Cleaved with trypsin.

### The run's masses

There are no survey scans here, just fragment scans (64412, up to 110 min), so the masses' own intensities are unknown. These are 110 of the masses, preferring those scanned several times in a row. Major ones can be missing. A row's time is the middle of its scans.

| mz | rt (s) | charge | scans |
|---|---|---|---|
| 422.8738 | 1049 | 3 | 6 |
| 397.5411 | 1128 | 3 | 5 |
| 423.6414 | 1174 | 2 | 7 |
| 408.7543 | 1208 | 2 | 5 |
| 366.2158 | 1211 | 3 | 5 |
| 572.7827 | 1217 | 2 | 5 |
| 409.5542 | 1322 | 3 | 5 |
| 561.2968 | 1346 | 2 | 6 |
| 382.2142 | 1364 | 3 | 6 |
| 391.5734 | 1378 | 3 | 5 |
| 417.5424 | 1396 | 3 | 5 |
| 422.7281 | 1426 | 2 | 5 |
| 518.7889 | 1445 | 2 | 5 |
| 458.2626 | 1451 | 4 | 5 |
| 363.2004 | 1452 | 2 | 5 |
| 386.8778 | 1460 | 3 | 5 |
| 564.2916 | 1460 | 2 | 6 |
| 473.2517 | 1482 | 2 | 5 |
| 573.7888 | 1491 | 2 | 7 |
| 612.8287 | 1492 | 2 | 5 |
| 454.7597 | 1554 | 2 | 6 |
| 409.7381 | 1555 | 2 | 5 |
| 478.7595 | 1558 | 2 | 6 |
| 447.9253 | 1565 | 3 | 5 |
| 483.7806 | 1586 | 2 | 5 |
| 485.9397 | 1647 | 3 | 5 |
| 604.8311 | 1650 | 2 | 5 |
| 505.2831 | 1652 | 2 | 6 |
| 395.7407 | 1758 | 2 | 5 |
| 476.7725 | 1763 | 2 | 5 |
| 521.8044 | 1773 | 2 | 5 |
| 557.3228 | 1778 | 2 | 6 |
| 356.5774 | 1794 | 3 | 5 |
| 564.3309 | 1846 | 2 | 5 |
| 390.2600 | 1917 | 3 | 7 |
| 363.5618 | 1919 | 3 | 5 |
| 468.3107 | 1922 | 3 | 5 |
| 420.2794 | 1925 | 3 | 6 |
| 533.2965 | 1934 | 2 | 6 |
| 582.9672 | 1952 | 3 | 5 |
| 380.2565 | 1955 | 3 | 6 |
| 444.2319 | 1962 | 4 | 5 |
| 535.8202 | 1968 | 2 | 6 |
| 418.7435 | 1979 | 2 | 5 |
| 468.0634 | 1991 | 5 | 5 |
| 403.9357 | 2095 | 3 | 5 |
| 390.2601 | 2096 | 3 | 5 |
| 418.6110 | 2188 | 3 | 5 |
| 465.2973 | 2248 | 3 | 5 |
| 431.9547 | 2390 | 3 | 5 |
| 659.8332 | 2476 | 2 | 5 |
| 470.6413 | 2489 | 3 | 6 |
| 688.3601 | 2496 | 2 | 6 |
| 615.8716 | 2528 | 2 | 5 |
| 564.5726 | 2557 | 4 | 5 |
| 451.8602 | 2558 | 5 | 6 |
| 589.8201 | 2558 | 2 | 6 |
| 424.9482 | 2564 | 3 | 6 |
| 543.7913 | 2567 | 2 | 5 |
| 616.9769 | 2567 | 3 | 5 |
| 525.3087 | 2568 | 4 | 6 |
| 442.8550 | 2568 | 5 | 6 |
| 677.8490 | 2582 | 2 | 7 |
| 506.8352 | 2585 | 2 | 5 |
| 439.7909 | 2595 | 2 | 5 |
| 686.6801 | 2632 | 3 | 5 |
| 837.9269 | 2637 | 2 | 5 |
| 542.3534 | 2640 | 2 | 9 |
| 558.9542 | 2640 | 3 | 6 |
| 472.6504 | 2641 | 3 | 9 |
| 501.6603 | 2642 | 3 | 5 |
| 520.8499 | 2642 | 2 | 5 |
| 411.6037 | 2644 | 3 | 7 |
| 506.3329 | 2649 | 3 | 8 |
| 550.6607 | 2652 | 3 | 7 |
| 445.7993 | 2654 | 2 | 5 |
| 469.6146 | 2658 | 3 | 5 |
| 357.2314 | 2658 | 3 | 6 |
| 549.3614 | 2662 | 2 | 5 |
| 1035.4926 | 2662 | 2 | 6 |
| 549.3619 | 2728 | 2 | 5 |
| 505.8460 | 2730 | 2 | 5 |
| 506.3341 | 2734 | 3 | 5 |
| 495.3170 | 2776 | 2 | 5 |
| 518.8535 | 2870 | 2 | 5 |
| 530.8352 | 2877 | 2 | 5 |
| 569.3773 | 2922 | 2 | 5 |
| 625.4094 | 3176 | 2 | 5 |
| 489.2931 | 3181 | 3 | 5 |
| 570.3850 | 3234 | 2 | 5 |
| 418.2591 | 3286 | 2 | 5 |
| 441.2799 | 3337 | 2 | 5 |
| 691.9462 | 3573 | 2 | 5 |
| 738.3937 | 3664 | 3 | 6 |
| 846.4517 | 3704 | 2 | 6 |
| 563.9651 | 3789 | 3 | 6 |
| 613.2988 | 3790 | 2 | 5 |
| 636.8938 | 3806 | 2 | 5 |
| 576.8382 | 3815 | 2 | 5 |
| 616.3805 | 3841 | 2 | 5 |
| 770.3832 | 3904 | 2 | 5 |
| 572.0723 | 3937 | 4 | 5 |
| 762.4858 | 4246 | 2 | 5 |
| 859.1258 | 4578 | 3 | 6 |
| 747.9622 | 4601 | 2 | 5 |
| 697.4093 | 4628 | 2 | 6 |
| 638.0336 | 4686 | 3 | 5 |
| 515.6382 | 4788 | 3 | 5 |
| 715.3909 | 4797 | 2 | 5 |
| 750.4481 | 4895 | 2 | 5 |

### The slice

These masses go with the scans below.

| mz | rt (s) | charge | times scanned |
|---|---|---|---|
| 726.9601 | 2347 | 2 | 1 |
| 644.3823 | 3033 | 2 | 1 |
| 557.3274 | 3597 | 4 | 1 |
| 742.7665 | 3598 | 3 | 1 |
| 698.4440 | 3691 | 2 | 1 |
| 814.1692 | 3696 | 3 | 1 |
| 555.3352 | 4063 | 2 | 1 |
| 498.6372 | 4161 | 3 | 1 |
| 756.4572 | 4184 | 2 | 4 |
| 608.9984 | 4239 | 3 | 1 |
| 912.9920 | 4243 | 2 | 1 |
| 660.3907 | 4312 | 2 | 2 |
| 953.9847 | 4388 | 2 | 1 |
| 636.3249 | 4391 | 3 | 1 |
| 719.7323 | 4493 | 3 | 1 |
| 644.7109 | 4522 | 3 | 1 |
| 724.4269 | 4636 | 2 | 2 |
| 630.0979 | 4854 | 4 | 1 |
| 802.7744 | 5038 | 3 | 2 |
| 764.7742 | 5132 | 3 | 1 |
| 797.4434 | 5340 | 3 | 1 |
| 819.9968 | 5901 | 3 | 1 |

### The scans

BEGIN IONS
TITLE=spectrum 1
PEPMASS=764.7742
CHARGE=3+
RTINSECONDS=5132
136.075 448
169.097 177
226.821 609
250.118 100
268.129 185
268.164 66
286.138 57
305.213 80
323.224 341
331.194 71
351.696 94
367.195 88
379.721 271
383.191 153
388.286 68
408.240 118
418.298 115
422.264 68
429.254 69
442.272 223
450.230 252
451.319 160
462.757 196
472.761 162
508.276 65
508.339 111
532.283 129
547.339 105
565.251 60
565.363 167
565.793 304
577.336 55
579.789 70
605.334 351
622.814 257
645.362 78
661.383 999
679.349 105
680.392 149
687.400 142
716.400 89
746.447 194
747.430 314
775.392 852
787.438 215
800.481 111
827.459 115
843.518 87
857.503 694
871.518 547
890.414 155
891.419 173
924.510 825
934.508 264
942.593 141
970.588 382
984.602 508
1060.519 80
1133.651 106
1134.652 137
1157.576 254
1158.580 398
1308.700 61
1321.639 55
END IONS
Possible peptides:
1) [TMTpro]-IENPLLPTSVPFDNK[TMTpro], 99%
Fragment ions:
451.319 → y(1)
565.363 → y(2)
680.392 → y(3)
827.459 → y(4)
924.510 → y(5)
462.757 → y(5)²⁺
1308.700 → y(9)
418.298 → b(1)
547.339 → b(2)
661.383 → b(3)
871.518 → b(5)
984.602 → b(6)
843.518 → a(5)
268.129 → PTS-H2O internal
286.138 → PTS internal
305.213 → cleaved tag
Likely interfering peptide: [TMTpro]-HYPLEADNIFAAIAATNR, 3+, precursor 764.41. Ions: y(5) 532.283, b(2) 605.334, y(7) 716.400, y(8) 787.438, y(9) 934.508

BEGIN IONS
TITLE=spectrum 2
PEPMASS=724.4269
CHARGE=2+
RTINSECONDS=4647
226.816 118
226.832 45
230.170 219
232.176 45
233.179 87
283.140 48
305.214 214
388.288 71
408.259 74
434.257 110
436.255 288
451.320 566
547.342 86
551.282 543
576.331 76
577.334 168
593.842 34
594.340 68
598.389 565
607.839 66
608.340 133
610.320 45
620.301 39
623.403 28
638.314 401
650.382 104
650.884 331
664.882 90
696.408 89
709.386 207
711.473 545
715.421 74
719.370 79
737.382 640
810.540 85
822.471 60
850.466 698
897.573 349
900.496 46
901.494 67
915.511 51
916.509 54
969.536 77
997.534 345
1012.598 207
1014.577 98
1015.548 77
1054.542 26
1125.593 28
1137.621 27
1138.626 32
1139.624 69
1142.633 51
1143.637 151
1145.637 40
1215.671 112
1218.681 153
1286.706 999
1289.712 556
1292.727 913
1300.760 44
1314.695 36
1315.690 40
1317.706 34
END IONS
Possible peptides:
1) [TMTpro]-MDSVLFK[TMTpro], 99%
Fragment ions:
451.320 → y(1)
598.389 → y(2)
711.473 → y(3)
810.540 → y(4)
897.573 → y(5)
1012.598 → y(6)
436.255 → b(1)
551.282 → b(2)
638.314 → b(3)
737.382 → b(4)
850.466 → b(5)
997.534 → b(6)
620.301 → b(3)-H2O
719.370 → b(4)-H2O
408.259 → a(1)
610.320 → a(3)
709.386 → a(4)
822.471 → a(5)
969.536 → a(6)
715.421 → precursor-H2O²⁺
305.214 → cleaved tag

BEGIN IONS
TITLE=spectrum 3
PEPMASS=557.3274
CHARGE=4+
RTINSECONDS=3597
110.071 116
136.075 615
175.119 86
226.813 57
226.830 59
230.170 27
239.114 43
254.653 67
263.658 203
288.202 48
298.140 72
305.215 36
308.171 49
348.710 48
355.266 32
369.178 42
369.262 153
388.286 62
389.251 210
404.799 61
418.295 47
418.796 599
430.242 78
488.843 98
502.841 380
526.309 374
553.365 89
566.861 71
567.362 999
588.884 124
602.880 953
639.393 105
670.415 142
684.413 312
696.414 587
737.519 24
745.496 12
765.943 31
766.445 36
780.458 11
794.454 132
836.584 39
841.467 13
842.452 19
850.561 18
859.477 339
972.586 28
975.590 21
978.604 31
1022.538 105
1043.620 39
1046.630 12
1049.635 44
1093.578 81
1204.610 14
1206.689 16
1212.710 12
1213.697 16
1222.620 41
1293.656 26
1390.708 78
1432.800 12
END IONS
Possible peptides:
1) [TMTpro]-K[TMTpro]VPAEAYYGIHTLR, 99%
Fragment ions:
175.119 → y(1)
288.202 → y(2)
389.251 → y(3)
526.309 → y(4)
263.658 → y(4)²⁺
639.393 → y(5)
696.414 → y(6)
348.710 → y(6)²⁺
859.477 → y(7)
430.242 → y(7)²⁺
1022.538 → y(8)
1093.578 → y(9)
1222.620 → y(10)
1293.656 → y(11)
1390.708 → y(12)
737.519 → b(1)
369.262 → b(1)²⁺
836.584 → b(2)
418.796 → b(2)²⁺
502.841 → b(4)²⁺
567.362 → b(5)²⁺
602.880 → b(6)²⁺
684.413 → b(7)²⁺
765.943 → b(8)²⁺
794.454 → b(9)²⁺
254.653 → y(4)-H2O²⁺
841.467 → y(7)-H2O
842.452 → y(7)-NH3
1204.610 → y(10)-H2O
239.114 → HT internal
298.140 → PAE internal
308.171 → GIH internal
369.178 → PAEA internal
110.071 → imm. H
136.075 → imm. Y
305.215 → cleaved tag
766.445 → b(8)²⁺+i

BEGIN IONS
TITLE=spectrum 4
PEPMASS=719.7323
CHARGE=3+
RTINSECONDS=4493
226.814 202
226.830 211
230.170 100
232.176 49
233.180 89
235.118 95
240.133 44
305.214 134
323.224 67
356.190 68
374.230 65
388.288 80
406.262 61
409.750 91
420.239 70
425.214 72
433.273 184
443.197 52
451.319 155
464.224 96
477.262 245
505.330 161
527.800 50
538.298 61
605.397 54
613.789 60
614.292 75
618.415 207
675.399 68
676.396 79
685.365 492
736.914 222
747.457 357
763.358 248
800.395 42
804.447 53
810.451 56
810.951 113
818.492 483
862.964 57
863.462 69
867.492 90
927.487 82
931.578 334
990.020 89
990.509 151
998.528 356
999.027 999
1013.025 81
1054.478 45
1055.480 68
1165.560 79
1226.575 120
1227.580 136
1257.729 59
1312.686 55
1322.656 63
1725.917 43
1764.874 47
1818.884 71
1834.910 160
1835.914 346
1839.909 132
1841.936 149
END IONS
Possible peptides:
1) [TMTpro]-QLESYK[TMTpro]DFLYSR, 90%
Fragment ions:
425.214 → y(3)
538.298 → y(4)
685.365 → y(5)
800.395 → y(6)
862.964 → y(11)²⁺
433.273 → b(1)
675.399 → b(3)
736.914 → b(7)²⁺
810.451 → b(8)²⁺
305.214 → cleaved tag
863.462 → y(11)²⁺+i

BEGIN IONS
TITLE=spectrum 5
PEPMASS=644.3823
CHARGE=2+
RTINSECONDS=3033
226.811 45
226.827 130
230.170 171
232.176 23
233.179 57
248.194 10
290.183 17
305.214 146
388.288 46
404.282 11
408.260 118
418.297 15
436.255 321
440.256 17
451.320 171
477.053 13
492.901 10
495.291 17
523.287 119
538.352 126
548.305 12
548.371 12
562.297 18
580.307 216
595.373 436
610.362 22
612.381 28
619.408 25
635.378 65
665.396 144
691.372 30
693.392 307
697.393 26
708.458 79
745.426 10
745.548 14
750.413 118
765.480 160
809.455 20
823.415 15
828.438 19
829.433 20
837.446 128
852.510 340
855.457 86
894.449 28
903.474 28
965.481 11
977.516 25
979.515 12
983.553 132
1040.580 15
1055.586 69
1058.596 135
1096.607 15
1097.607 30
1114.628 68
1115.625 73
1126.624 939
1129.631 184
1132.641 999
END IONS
Possible peptides:
1) [TMTpro]-MSGIGSK[TMTpro], 99%
Fragment ions:
451.320 → y(1)
538.352 → y(2)
595.373 → y(3)
708.458 → y(4)
765.480 → y(5)
852.510 → y(6)
436.255 → b(1)
523.287 → b(2)
580.307 → b(3)
693.392 → b(4)
750.413 → b(5)
837.446 → b(6)
562.297 → b(3)-H2O
408.260 → a(1)
495.291 → a(2)
665.396 → a(4)
809.455 → a(6)
635.378 → precursor-H2O²⁺
305.214 → cleaved tag

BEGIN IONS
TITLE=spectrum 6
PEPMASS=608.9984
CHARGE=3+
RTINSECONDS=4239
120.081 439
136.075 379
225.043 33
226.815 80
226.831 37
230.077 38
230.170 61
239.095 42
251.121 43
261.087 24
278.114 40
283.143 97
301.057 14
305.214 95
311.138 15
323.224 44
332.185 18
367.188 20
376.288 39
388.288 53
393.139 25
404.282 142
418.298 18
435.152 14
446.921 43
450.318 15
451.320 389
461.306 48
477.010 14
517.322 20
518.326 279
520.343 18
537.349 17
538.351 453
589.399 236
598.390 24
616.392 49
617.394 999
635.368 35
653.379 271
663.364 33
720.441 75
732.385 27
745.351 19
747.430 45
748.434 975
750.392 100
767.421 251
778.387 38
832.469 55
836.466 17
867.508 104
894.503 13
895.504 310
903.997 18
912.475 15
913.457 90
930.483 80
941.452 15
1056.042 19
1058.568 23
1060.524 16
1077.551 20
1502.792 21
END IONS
Possible peptides:
1) [TMTpro]-VGGVMFYNDSK[TMTpro], 99%
Fragment ions:
451.320 → y(1)
538.351 → y(2)
653.379 → y(3)
767.421 → y(4)
930.483 → y(5)
1077.551 → y(6)
404.282 → b(1)
461.306 → b(2)
518.326 → b(3)
617.394 → b(4)
748.434 → b(5)
895.504 → b(6)
1058.568 → b(7)
520.343 → y(2)-H2O
635.368 → y(3)-H2O
750.392 → y(4)-NH3
912.475 → y(5)-H2O
913.457 → y(5)-NH3
1060.524 → y(6)-NH3
376.288 → a(1)
589.399 → a(4)
720.441 → a(5)
867.508 → a(6)
230.077 → ND internal
278.114 → YN internal
283.143 → FY-CO internal
311.138 → FY internal
393.139 → YND internal
120.081 → imm. F
136.075 → imm. Y
305.214 → cleaved tag

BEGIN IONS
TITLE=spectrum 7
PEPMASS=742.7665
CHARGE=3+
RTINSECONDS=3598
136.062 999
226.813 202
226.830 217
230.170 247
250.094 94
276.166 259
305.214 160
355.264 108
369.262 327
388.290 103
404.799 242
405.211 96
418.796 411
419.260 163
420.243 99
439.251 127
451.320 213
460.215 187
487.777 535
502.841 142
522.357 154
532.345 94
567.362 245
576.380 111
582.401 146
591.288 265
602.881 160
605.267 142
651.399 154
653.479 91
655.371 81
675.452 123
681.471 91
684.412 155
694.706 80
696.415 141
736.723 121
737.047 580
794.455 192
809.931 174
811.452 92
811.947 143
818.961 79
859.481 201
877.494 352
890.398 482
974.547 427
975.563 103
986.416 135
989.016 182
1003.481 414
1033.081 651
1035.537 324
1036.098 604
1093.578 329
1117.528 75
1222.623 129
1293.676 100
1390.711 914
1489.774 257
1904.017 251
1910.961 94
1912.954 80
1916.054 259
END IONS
Same neutral mass as scan 3, at another charge and at about the same time. The peaks in common include scan 3's b(6)²⁺, b(7)²⁺, b(9)²⁺, y(6), y(7), y(9), y(10) and y(12).
Possible peptides:
1) [TMTpro]-K[TMTpro]VPAEAYYGIHTLR, 99%
Fragment ions:
696.415 → y(6)
859.481 → y(7)
1093.578 → y(9)
1222.623 → y(10)
1390.711 → y(12)
1489.774 → y(13)
369.262 → b(1)²⁺
418.796 → b(2)²⁺
502.841 → b(4)²⁺
567.362 → b(5)²⁺
602.881 → b(6)²⁺
684.412 → b(7)²⁺
794.455 → b(9)²⁺
305.214 → cleaved tag

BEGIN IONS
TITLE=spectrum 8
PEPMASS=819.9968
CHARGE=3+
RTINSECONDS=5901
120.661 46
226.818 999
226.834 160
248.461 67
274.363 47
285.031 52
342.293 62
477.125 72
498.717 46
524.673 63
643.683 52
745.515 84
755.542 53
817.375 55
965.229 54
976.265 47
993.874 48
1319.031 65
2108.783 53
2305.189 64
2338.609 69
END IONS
Possible peptides: unknown

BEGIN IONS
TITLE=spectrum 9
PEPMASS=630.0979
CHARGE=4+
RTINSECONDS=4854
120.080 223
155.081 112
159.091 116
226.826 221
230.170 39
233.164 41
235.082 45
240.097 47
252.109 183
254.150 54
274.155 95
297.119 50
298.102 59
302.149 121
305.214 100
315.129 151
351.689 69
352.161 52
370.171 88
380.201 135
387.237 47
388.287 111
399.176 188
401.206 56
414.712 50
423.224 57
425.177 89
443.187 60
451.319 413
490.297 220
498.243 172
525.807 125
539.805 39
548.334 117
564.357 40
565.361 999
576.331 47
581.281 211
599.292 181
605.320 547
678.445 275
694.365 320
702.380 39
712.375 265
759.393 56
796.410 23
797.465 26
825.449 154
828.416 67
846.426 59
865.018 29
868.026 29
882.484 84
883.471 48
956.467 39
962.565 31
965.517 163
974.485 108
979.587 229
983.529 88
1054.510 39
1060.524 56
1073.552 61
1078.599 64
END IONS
Possible peptides:
1) NHFVTILGTIQGEQPGFINK[TMTpro], 99%
Fragment ions:
451.319 → y(1)
565.361 → y(2)
678.445 → y(3)
979.587 → y(6)
490.297 → y(6)²⁺
252.109 → b(2)
399.176 → b(3)
498.243 → b(4)
599.292 → b(5)
712.375 → b(6)
882.484 → b(8)
983.529 → b(9)
548.334 → y(2)-NH3
962.565 → y(6)-NH3
702.380 → y(10)-H2O²⁺
235.082 → b(2)-NH3
581.281 → b(5)-H2O
694.365 → b(6)-H2O
965.517 → b(9)-H2O
1078.599 → b(10)-H2O
539.805 → b(10)-H2O²⁺
155.081 → PG internal
297.119 → QGE-H2O internal
302.149 → PGF internal
315.129 → QGE internal
443.187 → QGEQ internal
120.080 → imm. F
305.214 → cleaved tag

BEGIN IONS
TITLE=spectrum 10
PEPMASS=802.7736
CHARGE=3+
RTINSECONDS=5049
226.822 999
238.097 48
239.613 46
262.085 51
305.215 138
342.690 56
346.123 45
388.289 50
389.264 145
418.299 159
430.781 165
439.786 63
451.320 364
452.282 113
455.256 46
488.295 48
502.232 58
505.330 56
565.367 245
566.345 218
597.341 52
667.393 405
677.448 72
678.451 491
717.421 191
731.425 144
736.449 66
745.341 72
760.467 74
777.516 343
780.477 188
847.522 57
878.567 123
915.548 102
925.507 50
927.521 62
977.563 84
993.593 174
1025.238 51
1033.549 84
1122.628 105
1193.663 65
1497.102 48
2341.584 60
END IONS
Possible peptides:
1) [TMTpro]-FLIVTDEATANM[Oxidation]LTDK[TMTpro], 99%
Fragment ions:
451.320 → y(1)
566.345 → y(2)
667.393 → y(3)
780.477 → y(4)
927.521 → y(5)
452.282 → b(1)
565.367 → b(2)
678.451 → b(3)
777.516 → b(4)
878.567 → b(5)
993.593 → b(6)
1122.628 → b(7)
1193.663 → b(8)
455.256 → y(5)-H2O²⁺
977.563 → y(6)-CH4SO
262.085 → NM[Oxidation] internal
346.123 → TDE internal
305.215 → cleaved tag

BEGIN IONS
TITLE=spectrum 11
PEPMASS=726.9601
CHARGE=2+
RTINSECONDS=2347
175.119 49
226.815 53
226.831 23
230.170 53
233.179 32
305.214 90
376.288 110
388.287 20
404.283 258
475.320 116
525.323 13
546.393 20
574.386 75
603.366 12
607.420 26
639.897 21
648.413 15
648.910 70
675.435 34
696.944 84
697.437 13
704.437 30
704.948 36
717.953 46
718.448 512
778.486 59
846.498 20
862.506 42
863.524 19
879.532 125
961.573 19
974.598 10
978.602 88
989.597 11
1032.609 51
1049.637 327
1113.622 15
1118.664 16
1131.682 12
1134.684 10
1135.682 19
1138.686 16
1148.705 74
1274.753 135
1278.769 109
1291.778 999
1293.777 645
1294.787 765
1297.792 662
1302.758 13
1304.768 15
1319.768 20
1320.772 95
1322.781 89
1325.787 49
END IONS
Possible peptides:
1) [TMTpro]-VAVTGNK[TMTpro]R, 99%
Fragment ions:
175.119 → y(1)
607.420 → y(2)
778.486 → y(4)
879.532 → y(5)
978.602 → y(6)
1049.637 → y(7)
525.323 → y(7)²⁺
404.283 → b(1)
475.320 → b(2)
574.386 → b(3)
675.435 → b(4)
846.498 → b(6)
704.437 → y(3)-NH3
862.506 → y(5)-NH3
961.573 → y(6)-NH3
1032.609 → y(7)-NH3
376.288 → a(1)
546.393 → a(3)
717.953 → precursor-H2O²⁺
718.448 → precursor-NH3²⁺
305.214 → cleaved tag

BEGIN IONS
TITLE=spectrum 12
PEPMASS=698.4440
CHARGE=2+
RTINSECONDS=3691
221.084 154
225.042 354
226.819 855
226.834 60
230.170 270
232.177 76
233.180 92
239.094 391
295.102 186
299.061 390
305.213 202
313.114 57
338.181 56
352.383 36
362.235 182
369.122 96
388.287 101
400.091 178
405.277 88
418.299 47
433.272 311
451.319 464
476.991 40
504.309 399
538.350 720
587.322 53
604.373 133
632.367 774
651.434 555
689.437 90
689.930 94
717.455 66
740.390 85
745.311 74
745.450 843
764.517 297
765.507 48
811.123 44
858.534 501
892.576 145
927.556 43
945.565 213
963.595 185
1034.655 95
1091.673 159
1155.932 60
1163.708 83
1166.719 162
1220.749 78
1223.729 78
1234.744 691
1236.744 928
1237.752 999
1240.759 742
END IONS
Possible peptides:
1) [TMTpro]-GAAQLLSK[TMTpro], 99%
Fragment ions:
451.319 → y(1)
538.350 → y(2)
651.434 → y(3)
764.517 → y(4)
892.576 → y(5)
1034.655 → y(7)
362.235 → b(1)
433.272 → b(2)
504.309 → b(3)
632.367 → b(4)
745.450 → b(5)
858.534 → b(6)
945.565 → b(7)
927.556 → b(7)-H2O
405.277 → a(2)
604.373 → a(4)
717.455 → a(5)
689.437 → precursor-H2O²⁺
689.930 → precursor-NH3²⁺
305.213 → cleaved tag

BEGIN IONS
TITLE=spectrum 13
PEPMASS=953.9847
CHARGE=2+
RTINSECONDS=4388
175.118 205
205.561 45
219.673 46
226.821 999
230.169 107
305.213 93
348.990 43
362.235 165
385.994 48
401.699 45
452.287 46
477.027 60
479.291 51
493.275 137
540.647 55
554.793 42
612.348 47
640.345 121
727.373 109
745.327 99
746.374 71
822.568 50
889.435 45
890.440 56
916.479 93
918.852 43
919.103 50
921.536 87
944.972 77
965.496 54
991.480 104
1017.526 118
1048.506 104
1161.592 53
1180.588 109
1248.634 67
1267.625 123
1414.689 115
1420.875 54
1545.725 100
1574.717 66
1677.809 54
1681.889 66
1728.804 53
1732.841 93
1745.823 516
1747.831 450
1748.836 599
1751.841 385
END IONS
Possible peptides:
1) [TMTpro]-GMFSYTGLSAAQVDR, 99%
Fragment ions:
175.118 → y(1)
746.374 → y(7)
916.479 → y(9)
1017.526 → y(10)
1180.588 → y(11)
1267.625 → y(12)
1414.689 → y(13)
1545.725 → y(14)
362.235 → b(1)
493.275 → b(2)
640.345 → b(3)
727.373 → b(4)
890.440 → b(5)
991.480 → b(6)
1048.506 → b(7)
1161.592 → b(8)
1248.634 → b(9)
1732.841 → b(14)
612.348 → a(3)
944.972 → precursor-H2O²⁺
305.213 → cleaved tag

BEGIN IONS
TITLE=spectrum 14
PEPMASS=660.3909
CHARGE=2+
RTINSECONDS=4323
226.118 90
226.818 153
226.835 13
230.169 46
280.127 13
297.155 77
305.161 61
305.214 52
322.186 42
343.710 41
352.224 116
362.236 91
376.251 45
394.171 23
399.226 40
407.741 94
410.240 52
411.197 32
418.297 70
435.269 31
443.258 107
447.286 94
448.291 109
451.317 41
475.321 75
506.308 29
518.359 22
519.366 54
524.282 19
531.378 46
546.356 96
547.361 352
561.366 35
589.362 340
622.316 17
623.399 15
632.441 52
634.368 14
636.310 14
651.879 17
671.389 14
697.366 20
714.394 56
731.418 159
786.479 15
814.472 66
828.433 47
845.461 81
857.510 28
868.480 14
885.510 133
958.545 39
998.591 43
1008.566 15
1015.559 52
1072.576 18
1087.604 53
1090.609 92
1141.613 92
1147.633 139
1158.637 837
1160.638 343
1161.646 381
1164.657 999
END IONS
Possible peptides:
1) [TMTpro]-GINPQAIFR, 99%
Fragment ions:
322.186 → y(2)
435.269 → y(3)
506.308 → y(4)
634.368 → y(5)
731.418 → y(6)
845.461 → y(7)
958.545 → y(8)
362.236 → b(1)
475.321 → b(2)
589.362 → b(3)
814.472 → b(5)
885.510 → b(6)
998.591 → b(7)
305.161 → y(2)-NH3
714.394 → y(6)-NH3
828.433 → y(7)-NH3
868.480 → b(6)-NH3
561.366 → a(3)
786.479 → a(5)
857.510 → a(6)
651.879 → precursor-NH3²⁺
297.155 → PQA internal
410.240 → PQAI internal
411.197 → NPQA internal
305.214 → cleaved tag

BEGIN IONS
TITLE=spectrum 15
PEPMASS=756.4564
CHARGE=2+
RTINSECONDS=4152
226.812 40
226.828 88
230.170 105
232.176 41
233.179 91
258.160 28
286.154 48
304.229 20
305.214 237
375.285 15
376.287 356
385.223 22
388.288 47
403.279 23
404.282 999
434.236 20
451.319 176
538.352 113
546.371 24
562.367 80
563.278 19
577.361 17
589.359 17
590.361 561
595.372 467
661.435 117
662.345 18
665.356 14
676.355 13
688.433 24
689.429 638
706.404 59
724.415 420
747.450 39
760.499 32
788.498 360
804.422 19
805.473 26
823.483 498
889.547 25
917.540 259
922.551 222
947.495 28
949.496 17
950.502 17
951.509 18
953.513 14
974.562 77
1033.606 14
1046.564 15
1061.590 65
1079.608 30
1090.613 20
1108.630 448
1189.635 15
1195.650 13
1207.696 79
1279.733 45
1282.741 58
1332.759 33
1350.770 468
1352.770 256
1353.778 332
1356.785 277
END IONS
Possible peptides:
1) [TMTpro]-VWVVEGSK[TMTpro], 99%
Fragment ions:
451.319 → y(1)
538.352 → y(2)
595.372 → y(3)
724.415 → y(4)
823.483 → y(5)
922.551 → y(6)
1108.630 → y(7)
404.282 → b(1)
590.361 → b(2)
689.429 → b(3)
788.498 → b(4)
917.540 → b(5)
974.562 → b(6)
1061.590 → b(7)
577.361 → y(3)-H2O
706.404 → y(4)-H2O
805.473 → y(5)-H2O
1090.613 → y(7)-H2O
376.287 → a(1)
562.367 → a(2)
661.435 → a(3)
760.499 → a(4)
889.547 → a(5)
747.450 → precursor-H2O²⁺
258.160 → WV-CO internal
286.154 → WV internal
385.223 → WVV internal
305.214 → cleaved tag

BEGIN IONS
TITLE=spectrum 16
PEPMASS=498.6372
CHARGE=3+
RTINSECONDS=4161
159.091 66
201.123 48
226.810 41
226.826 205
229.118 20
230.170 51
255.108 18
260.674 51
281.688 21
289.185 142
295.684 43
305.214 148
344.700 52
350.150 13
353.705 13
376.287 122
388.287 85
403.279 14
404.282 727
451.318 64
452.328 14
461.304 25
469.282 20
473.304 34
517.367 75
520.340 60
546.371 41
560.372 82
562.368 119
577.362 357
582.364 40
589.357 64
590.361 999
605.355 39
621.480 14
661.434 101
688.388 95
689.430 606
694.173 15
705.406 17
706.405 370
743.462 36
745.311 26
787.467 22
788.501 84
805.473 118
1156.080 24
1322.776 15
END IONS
Compared with scan 15, the neutral mass is about 18.01 Da lighter. Shared peaks include that scan's b(1), b(2), b(3), b(4) and y(1). Moved by the same mass: that scan's y(2) to 520.340, y(3) to 577.362, y(4) to 706.405, y(5) to 805.473.
Possible peptides:
1) [TMTpro]-VWVVEGS[Dehydrated]K[TMTpro], 90%
Fragment ions:
451.318 → y(1)
520.340 → y(2)
260.674 → y(2)²⁺
577.362 → y(3)
289.185 → y(3)²⁺
706.405 → y(4)
353.705 → y(4)²⁺
805.473 → y(5)
404.282 → b(1)
590.361 → b(2)
689.430 → b(3)
788.501 → b(4)
688.388 → y(4)-H2O
344.700 → y(4)-H2O²⁺
787.467 → y(5)-H2O
376.287 → a(1)
562.368 → a(2)
661.434 → a(3)
201.123 → VE-CO internal
229.118 → VE internal
159.091 → imm. W
305.214 → cleaved tag

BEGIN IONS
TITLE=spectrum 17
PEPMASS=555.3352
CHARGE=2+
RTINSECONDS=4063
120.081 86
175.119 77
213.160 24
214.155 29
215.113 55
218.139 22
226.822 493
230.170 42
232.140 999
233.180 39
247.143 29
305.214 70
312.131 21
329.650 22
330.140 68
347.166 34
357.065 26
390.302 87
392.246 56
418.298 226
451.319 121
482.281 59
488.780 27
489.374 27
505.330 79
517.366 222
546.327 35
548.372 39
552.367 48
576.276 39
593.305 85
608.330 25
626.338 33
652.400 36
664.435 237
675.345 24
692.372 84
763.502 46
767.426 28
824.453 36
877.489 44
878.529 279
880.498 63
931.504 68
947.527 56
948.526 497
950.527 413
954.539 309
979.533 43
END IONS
Possible peptides:
1) [TMTpro]-LVFVDGR, 99%
Fragment ions:
175.119 → y(1)
232.140 → y(2)
347.166 → y(3)
593.305 → y(5)
692.372 → y(6)
418.298 → b(1)
517.366 → b(2)
664.435 → b(3)
763.502 → b(4)
878.529 → b(5)
215.113 → y(2)-NH3
330.140 → y(3)-NH3
576.276 → y(5)-NH3
675.345 → y(6)-NH3
390.302 → a(1)
489.374 → a(2)
546.327 → precursor-H2O²⁺
247.143 → VF internal
120.081 → imm. F
305.214 → cleaved tag

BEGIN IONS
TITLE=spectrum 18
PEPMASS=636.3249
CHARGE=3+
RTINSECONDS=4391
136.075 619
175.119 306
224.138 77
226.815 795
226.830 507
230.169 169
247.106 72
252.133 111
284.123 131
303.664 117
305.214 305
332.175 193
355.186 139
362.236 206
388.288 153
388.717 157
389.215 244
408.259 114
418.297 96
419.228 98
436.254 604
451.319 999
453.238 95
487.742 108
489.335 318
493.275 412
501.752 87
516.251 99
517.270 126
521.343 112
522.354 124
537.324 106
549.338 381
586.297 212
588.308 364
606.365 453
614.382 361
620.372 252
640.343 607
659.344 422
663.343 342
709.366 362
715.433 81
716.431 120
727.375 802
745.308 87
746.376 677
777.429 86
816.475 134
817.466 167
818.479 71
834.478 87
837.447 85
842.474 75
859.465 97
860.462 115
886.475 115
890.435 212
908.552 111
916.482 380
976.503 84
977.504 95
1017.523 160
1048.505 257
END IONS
The same neutral mass as scan 13, at another charge and at about the same time. The peaks in common include that scan's b(3), b(4), b(5), b(7), y(1), y(7), y(9) and y(10).
Possible peptides:
1) [TMTpro]-GMFSYTGLSAAQVDR, 99%
Fragment ions:
175.119 → y(1)
389.215 → y(3)
517.270 → y(4)
588.308 → y(5)
659.344 → y(6)
746.376 → y(7)
859.465 → y(8)
916.482 → y(9)
1017.523 → y(10)
362.236 → b(1)
493.275 → b(2)
640.343 → b(3)
727.375 → b(4)
890.435 → b(5)
1048.505 → b(7)
709.366 → b(4)-H2O
136.075 → imm. Y
305.214 → cleaved tag
Likely interfering peptide: [TMTpro]-GPM[Oxidation]GLEALTTYK[TMTpro], 3+, precursor 635.69. Ions: y(1) 451.319, y(2) 614.382, b(4) 663.343, y(3) 715.433, y(4) 816.475, b(7) 976.503

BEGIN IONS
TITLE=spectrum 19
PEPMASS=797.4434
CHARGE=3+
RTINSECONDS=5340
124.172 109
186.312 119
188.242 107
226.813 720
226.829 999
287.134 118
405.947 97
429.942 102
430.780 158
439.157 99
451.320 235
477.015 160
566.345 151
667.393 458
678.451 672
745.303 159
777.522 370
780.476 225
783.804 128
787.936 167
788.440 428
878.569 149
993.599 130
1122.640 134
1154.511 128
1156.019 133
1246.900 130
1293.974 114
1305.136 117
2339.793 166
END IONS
Compared with scan 10, this peptide measures about 15.99 Da lighter. The peaks in common include scan 10's b(4), b(5), b(6), b(7), y(1), y(2), y(3) and y(4).
Possible peptides:
1) [TMTpro]-FLIVTDEATANMLTDK[TMTpro], 99%
Fragment ions:
451.320 → y(1)
566.345 → y(2)
667.393 → y(3)
780.476 → y(4)
678.451 → b(3)
777.522 → b(4)
878.569 → b(5)
993.599 → b(6)
1122.640 → b(7)
287.134 → TAN internal

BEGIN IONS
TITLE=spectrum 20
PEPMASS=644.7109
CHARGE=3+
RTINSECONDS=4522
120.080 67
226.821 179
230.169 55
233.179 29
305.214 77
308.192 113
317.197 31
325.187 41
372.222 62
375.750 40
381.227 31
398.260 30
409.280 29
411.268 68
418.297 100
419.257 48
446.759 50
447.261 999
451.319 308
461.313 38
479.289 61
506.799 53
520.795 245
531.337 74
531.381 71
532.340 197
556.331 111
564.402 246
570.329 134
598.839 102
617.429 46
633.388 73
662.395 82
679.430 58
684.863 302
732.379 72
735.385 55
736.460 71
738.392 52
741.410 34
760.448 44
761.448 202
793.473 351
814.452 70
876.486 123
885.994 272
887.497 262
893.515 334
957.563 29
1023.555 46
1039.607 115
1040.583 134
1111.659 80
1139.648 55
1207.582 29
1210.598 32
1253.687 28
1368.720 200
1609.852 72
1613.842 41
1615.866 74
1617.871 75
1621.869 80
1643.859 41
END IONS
Possible peptides:
1) [TMTpro]-RFAVDFVGGDLK[TMTpro], 99%
Fragment ions:
451.319 → y(1)
564.402 → y(2)
793.473 → y(5)
1039.607 → y(7)
461.313 → b(1)
893.515 → b(5)
447.261 → b(5)²⁺
1040.583 → b(6)
520.795 → b(6)²⁺
1139.648 → b(7)
570.329 → b(7)²⁺
598.839 → b(8)²⁺
1253.687 → b(9)
1368.720 → b(10)
684.863 → b(10)²⁺
741.410 → b(11)²⁺
662.395 → b(3)-NH3
876.486 → b(5)-NH3
1023.555 → b(6)-NH3
1111.659 → a(7)
120.080 → imm. F
305.214 → cleaved tag

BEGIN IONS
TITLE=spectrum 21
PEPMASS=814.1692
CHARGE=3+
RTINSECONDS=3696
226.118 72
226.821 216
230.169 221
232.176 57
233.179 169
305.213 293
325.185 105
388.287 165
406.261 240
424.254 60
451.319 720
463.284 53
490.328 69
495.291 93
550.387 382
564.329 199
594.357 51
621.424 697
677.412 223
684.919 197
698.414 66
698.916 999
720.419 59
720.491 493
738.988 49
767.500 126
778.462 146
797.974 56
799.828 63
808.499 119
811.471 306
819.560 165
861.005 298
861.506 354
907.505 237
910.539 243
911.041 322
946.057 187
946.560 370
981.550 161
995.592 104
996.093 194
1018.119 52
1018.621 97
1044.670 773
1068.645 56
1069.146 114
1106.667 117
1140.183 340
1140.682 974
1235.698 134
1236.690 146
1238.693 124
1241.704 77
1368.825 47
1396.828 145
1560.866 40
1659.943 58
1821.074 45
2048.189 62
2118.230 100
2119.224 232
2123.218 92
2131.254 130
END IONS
Possible peptides:
1) [TMTpro]-TGTLTEGK[TMTpro]PQVVAVK[TMTpro], 99%
Fragment ions:
451.319 → y(1)
550.387 → y(2)
621.424 → y(3)
720.491 → y(4)
819.560 → y(5)
1044.670 → y(7)
738.988 → y(8)²⁺
767.500 → y(9)²⁺
1018.119 → y(14)²⁺
406.261 → b(1)
463.284 → b(2)
564.329 → b(3)
677.412 → b(4)
778.462 → b(5)
907.505 → b(6)
1396.828 → b(8)
698.916 → b(8)²⁺
811.471 → b(10)²⁺
861.005 → b(11)²⁺
910.539 → b(12)²⁺
946.057 → b(13)²⁺
995.592 → b(14)²⁺
1368.825 → a(8)
808.499 → precursor-NH3³⁺
226.118 → PQ internal
325.185 → PQV internal
424.254 → PQVV internal
490.328 → GK[TMTpro] internal
495.291 → PQVVA internal
594.357 → PQVVAV internal
720.419 → TEGK[TMTpro] internal
305.213 → cleaved tag
861.506 → b(11)²⁺+i
911.041 → b(12)²⁺+i
946.560 → b(13)²⁺+i
996.093 → b(14)²⁺+i
1018.621 → y(14)²⁺+i

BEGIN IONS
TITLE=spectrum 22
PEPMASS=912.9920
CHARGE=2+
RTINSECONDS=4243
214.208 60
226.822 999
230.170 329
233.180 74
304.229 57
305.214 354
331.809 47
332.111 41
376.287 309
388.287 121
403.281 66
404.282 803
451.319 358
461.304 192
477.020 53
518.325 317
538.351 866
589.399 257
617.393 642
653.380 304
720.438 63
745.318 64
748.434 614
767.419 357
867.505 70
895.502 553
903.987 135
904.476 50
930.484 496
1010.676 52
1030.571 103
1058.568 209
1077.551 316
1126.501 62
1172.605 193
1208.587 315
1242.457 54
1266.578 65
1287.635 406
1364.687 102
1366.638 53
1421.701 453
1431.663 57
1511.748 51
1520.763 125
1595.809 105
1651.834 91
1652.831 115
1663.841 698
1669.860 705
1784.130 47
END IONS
The same neutral mass as scan 6, in a different charge state and at about the same time. The peaks in common include that scan's b(6), b(7), y(1), y(2), y(3), y(4), y(5) and y(6).
Possible peptides:
1) [TMTpro]-VGGVMFYNDSK[TMTpro], 99%
Fragment ions:
451.319 → y(1)
538.351 → y(2)
653.380 → y(3)
767.419 → y(4)
930.484 → y(5)
1077.551 → y(6)
1208.587 → y(7)
1364.687 → y(9)
1421.701 → y(10)
404.282 → b(1)
461.304 → b(2)
518.325 → b(3)
617.393 → b(4)
748.434 → b(5)
895.502 → b(6)
1058.568 → b(7)
1172.605 → b(8)
1287.635 → b(9)
376.287 → a(1)
589.399 → a(4)
720.438 → a(5)
867.505 → a(6)
1030.571 → a(7)
903.987 → precursor-H2O²⁺
904.476 → precursor-NH3²⁺
305.214 → cleaved tag

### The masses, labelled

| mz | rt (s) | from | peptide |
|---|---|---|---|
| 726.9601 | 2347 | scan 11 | [TMTpro]-VAVTGNK[TMTpro]R |
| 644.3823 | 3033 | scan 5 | [TMTpro]-MSGIGSK[TMTpro] |
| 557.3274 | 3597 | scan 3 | [TMTpro]-K[TMTpro]VPAEAYYGIHTLR |
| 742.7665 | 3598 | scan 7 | [TMTpro]-K[TMTpro]VPAEAYYGIHTLR |
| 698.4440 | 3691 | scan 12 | [TMTpro]-GAAQLLSK[TMTpro] |
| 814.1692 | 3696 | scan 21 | [TMTpro]-TGTLTEGK[TMTpro]PQVVAVK[TMTpro] |
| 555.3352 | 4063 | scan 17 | [TMTpro]-LVFVDGR |
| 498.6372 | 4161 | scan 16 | [TMTpro]-VWVVEGS[Dehydrated]K[TMTpro] |
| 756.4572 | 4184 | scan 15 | [TMTpro]-VWVVEGSK[TMTpro] |
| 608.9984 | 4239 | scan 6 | [TMTpro]-VGGVMFYNDSK[TMTpro] |
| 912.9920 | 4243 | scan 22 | [TMTpro]-VGGVMFYNDSK[TMTpro] |
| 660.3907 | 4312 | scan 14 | [TMTpro]-GINPQAIFR |
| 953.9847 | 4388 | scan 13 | [TMTpro]-GMFSYTGLSAAQVDR |
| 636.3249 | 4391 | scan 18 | [TMTpro]-GMFSYTGLSAAQVDR |
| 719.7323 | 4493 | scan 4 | [TMTpro]-QLESYK[TMTpro]DFLYSR |
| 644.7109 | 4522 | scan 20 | [TMTpro]-RFAVDFVGGDLK[TMTpro] |
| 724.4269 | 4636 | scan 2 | [TMTpro]-MDSVLFK[TMTpro] |
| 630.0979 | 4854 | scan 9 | NHFVTILGTIQGEQPGFINK[TMTpro] |
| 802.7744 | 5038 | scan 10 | [TMTpro]-FLIVTDEATANM[Oxidation]LTDK[TMTpro] |
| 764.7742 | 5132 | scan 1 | [TMTpro]-IENPLLPTSVPFDNK[TMTpro] |
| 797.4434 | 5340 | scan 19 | [TMTpro]-FLIVTDEATANMLTDK[TMTpro] |
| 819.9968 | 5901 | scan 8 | unassigned |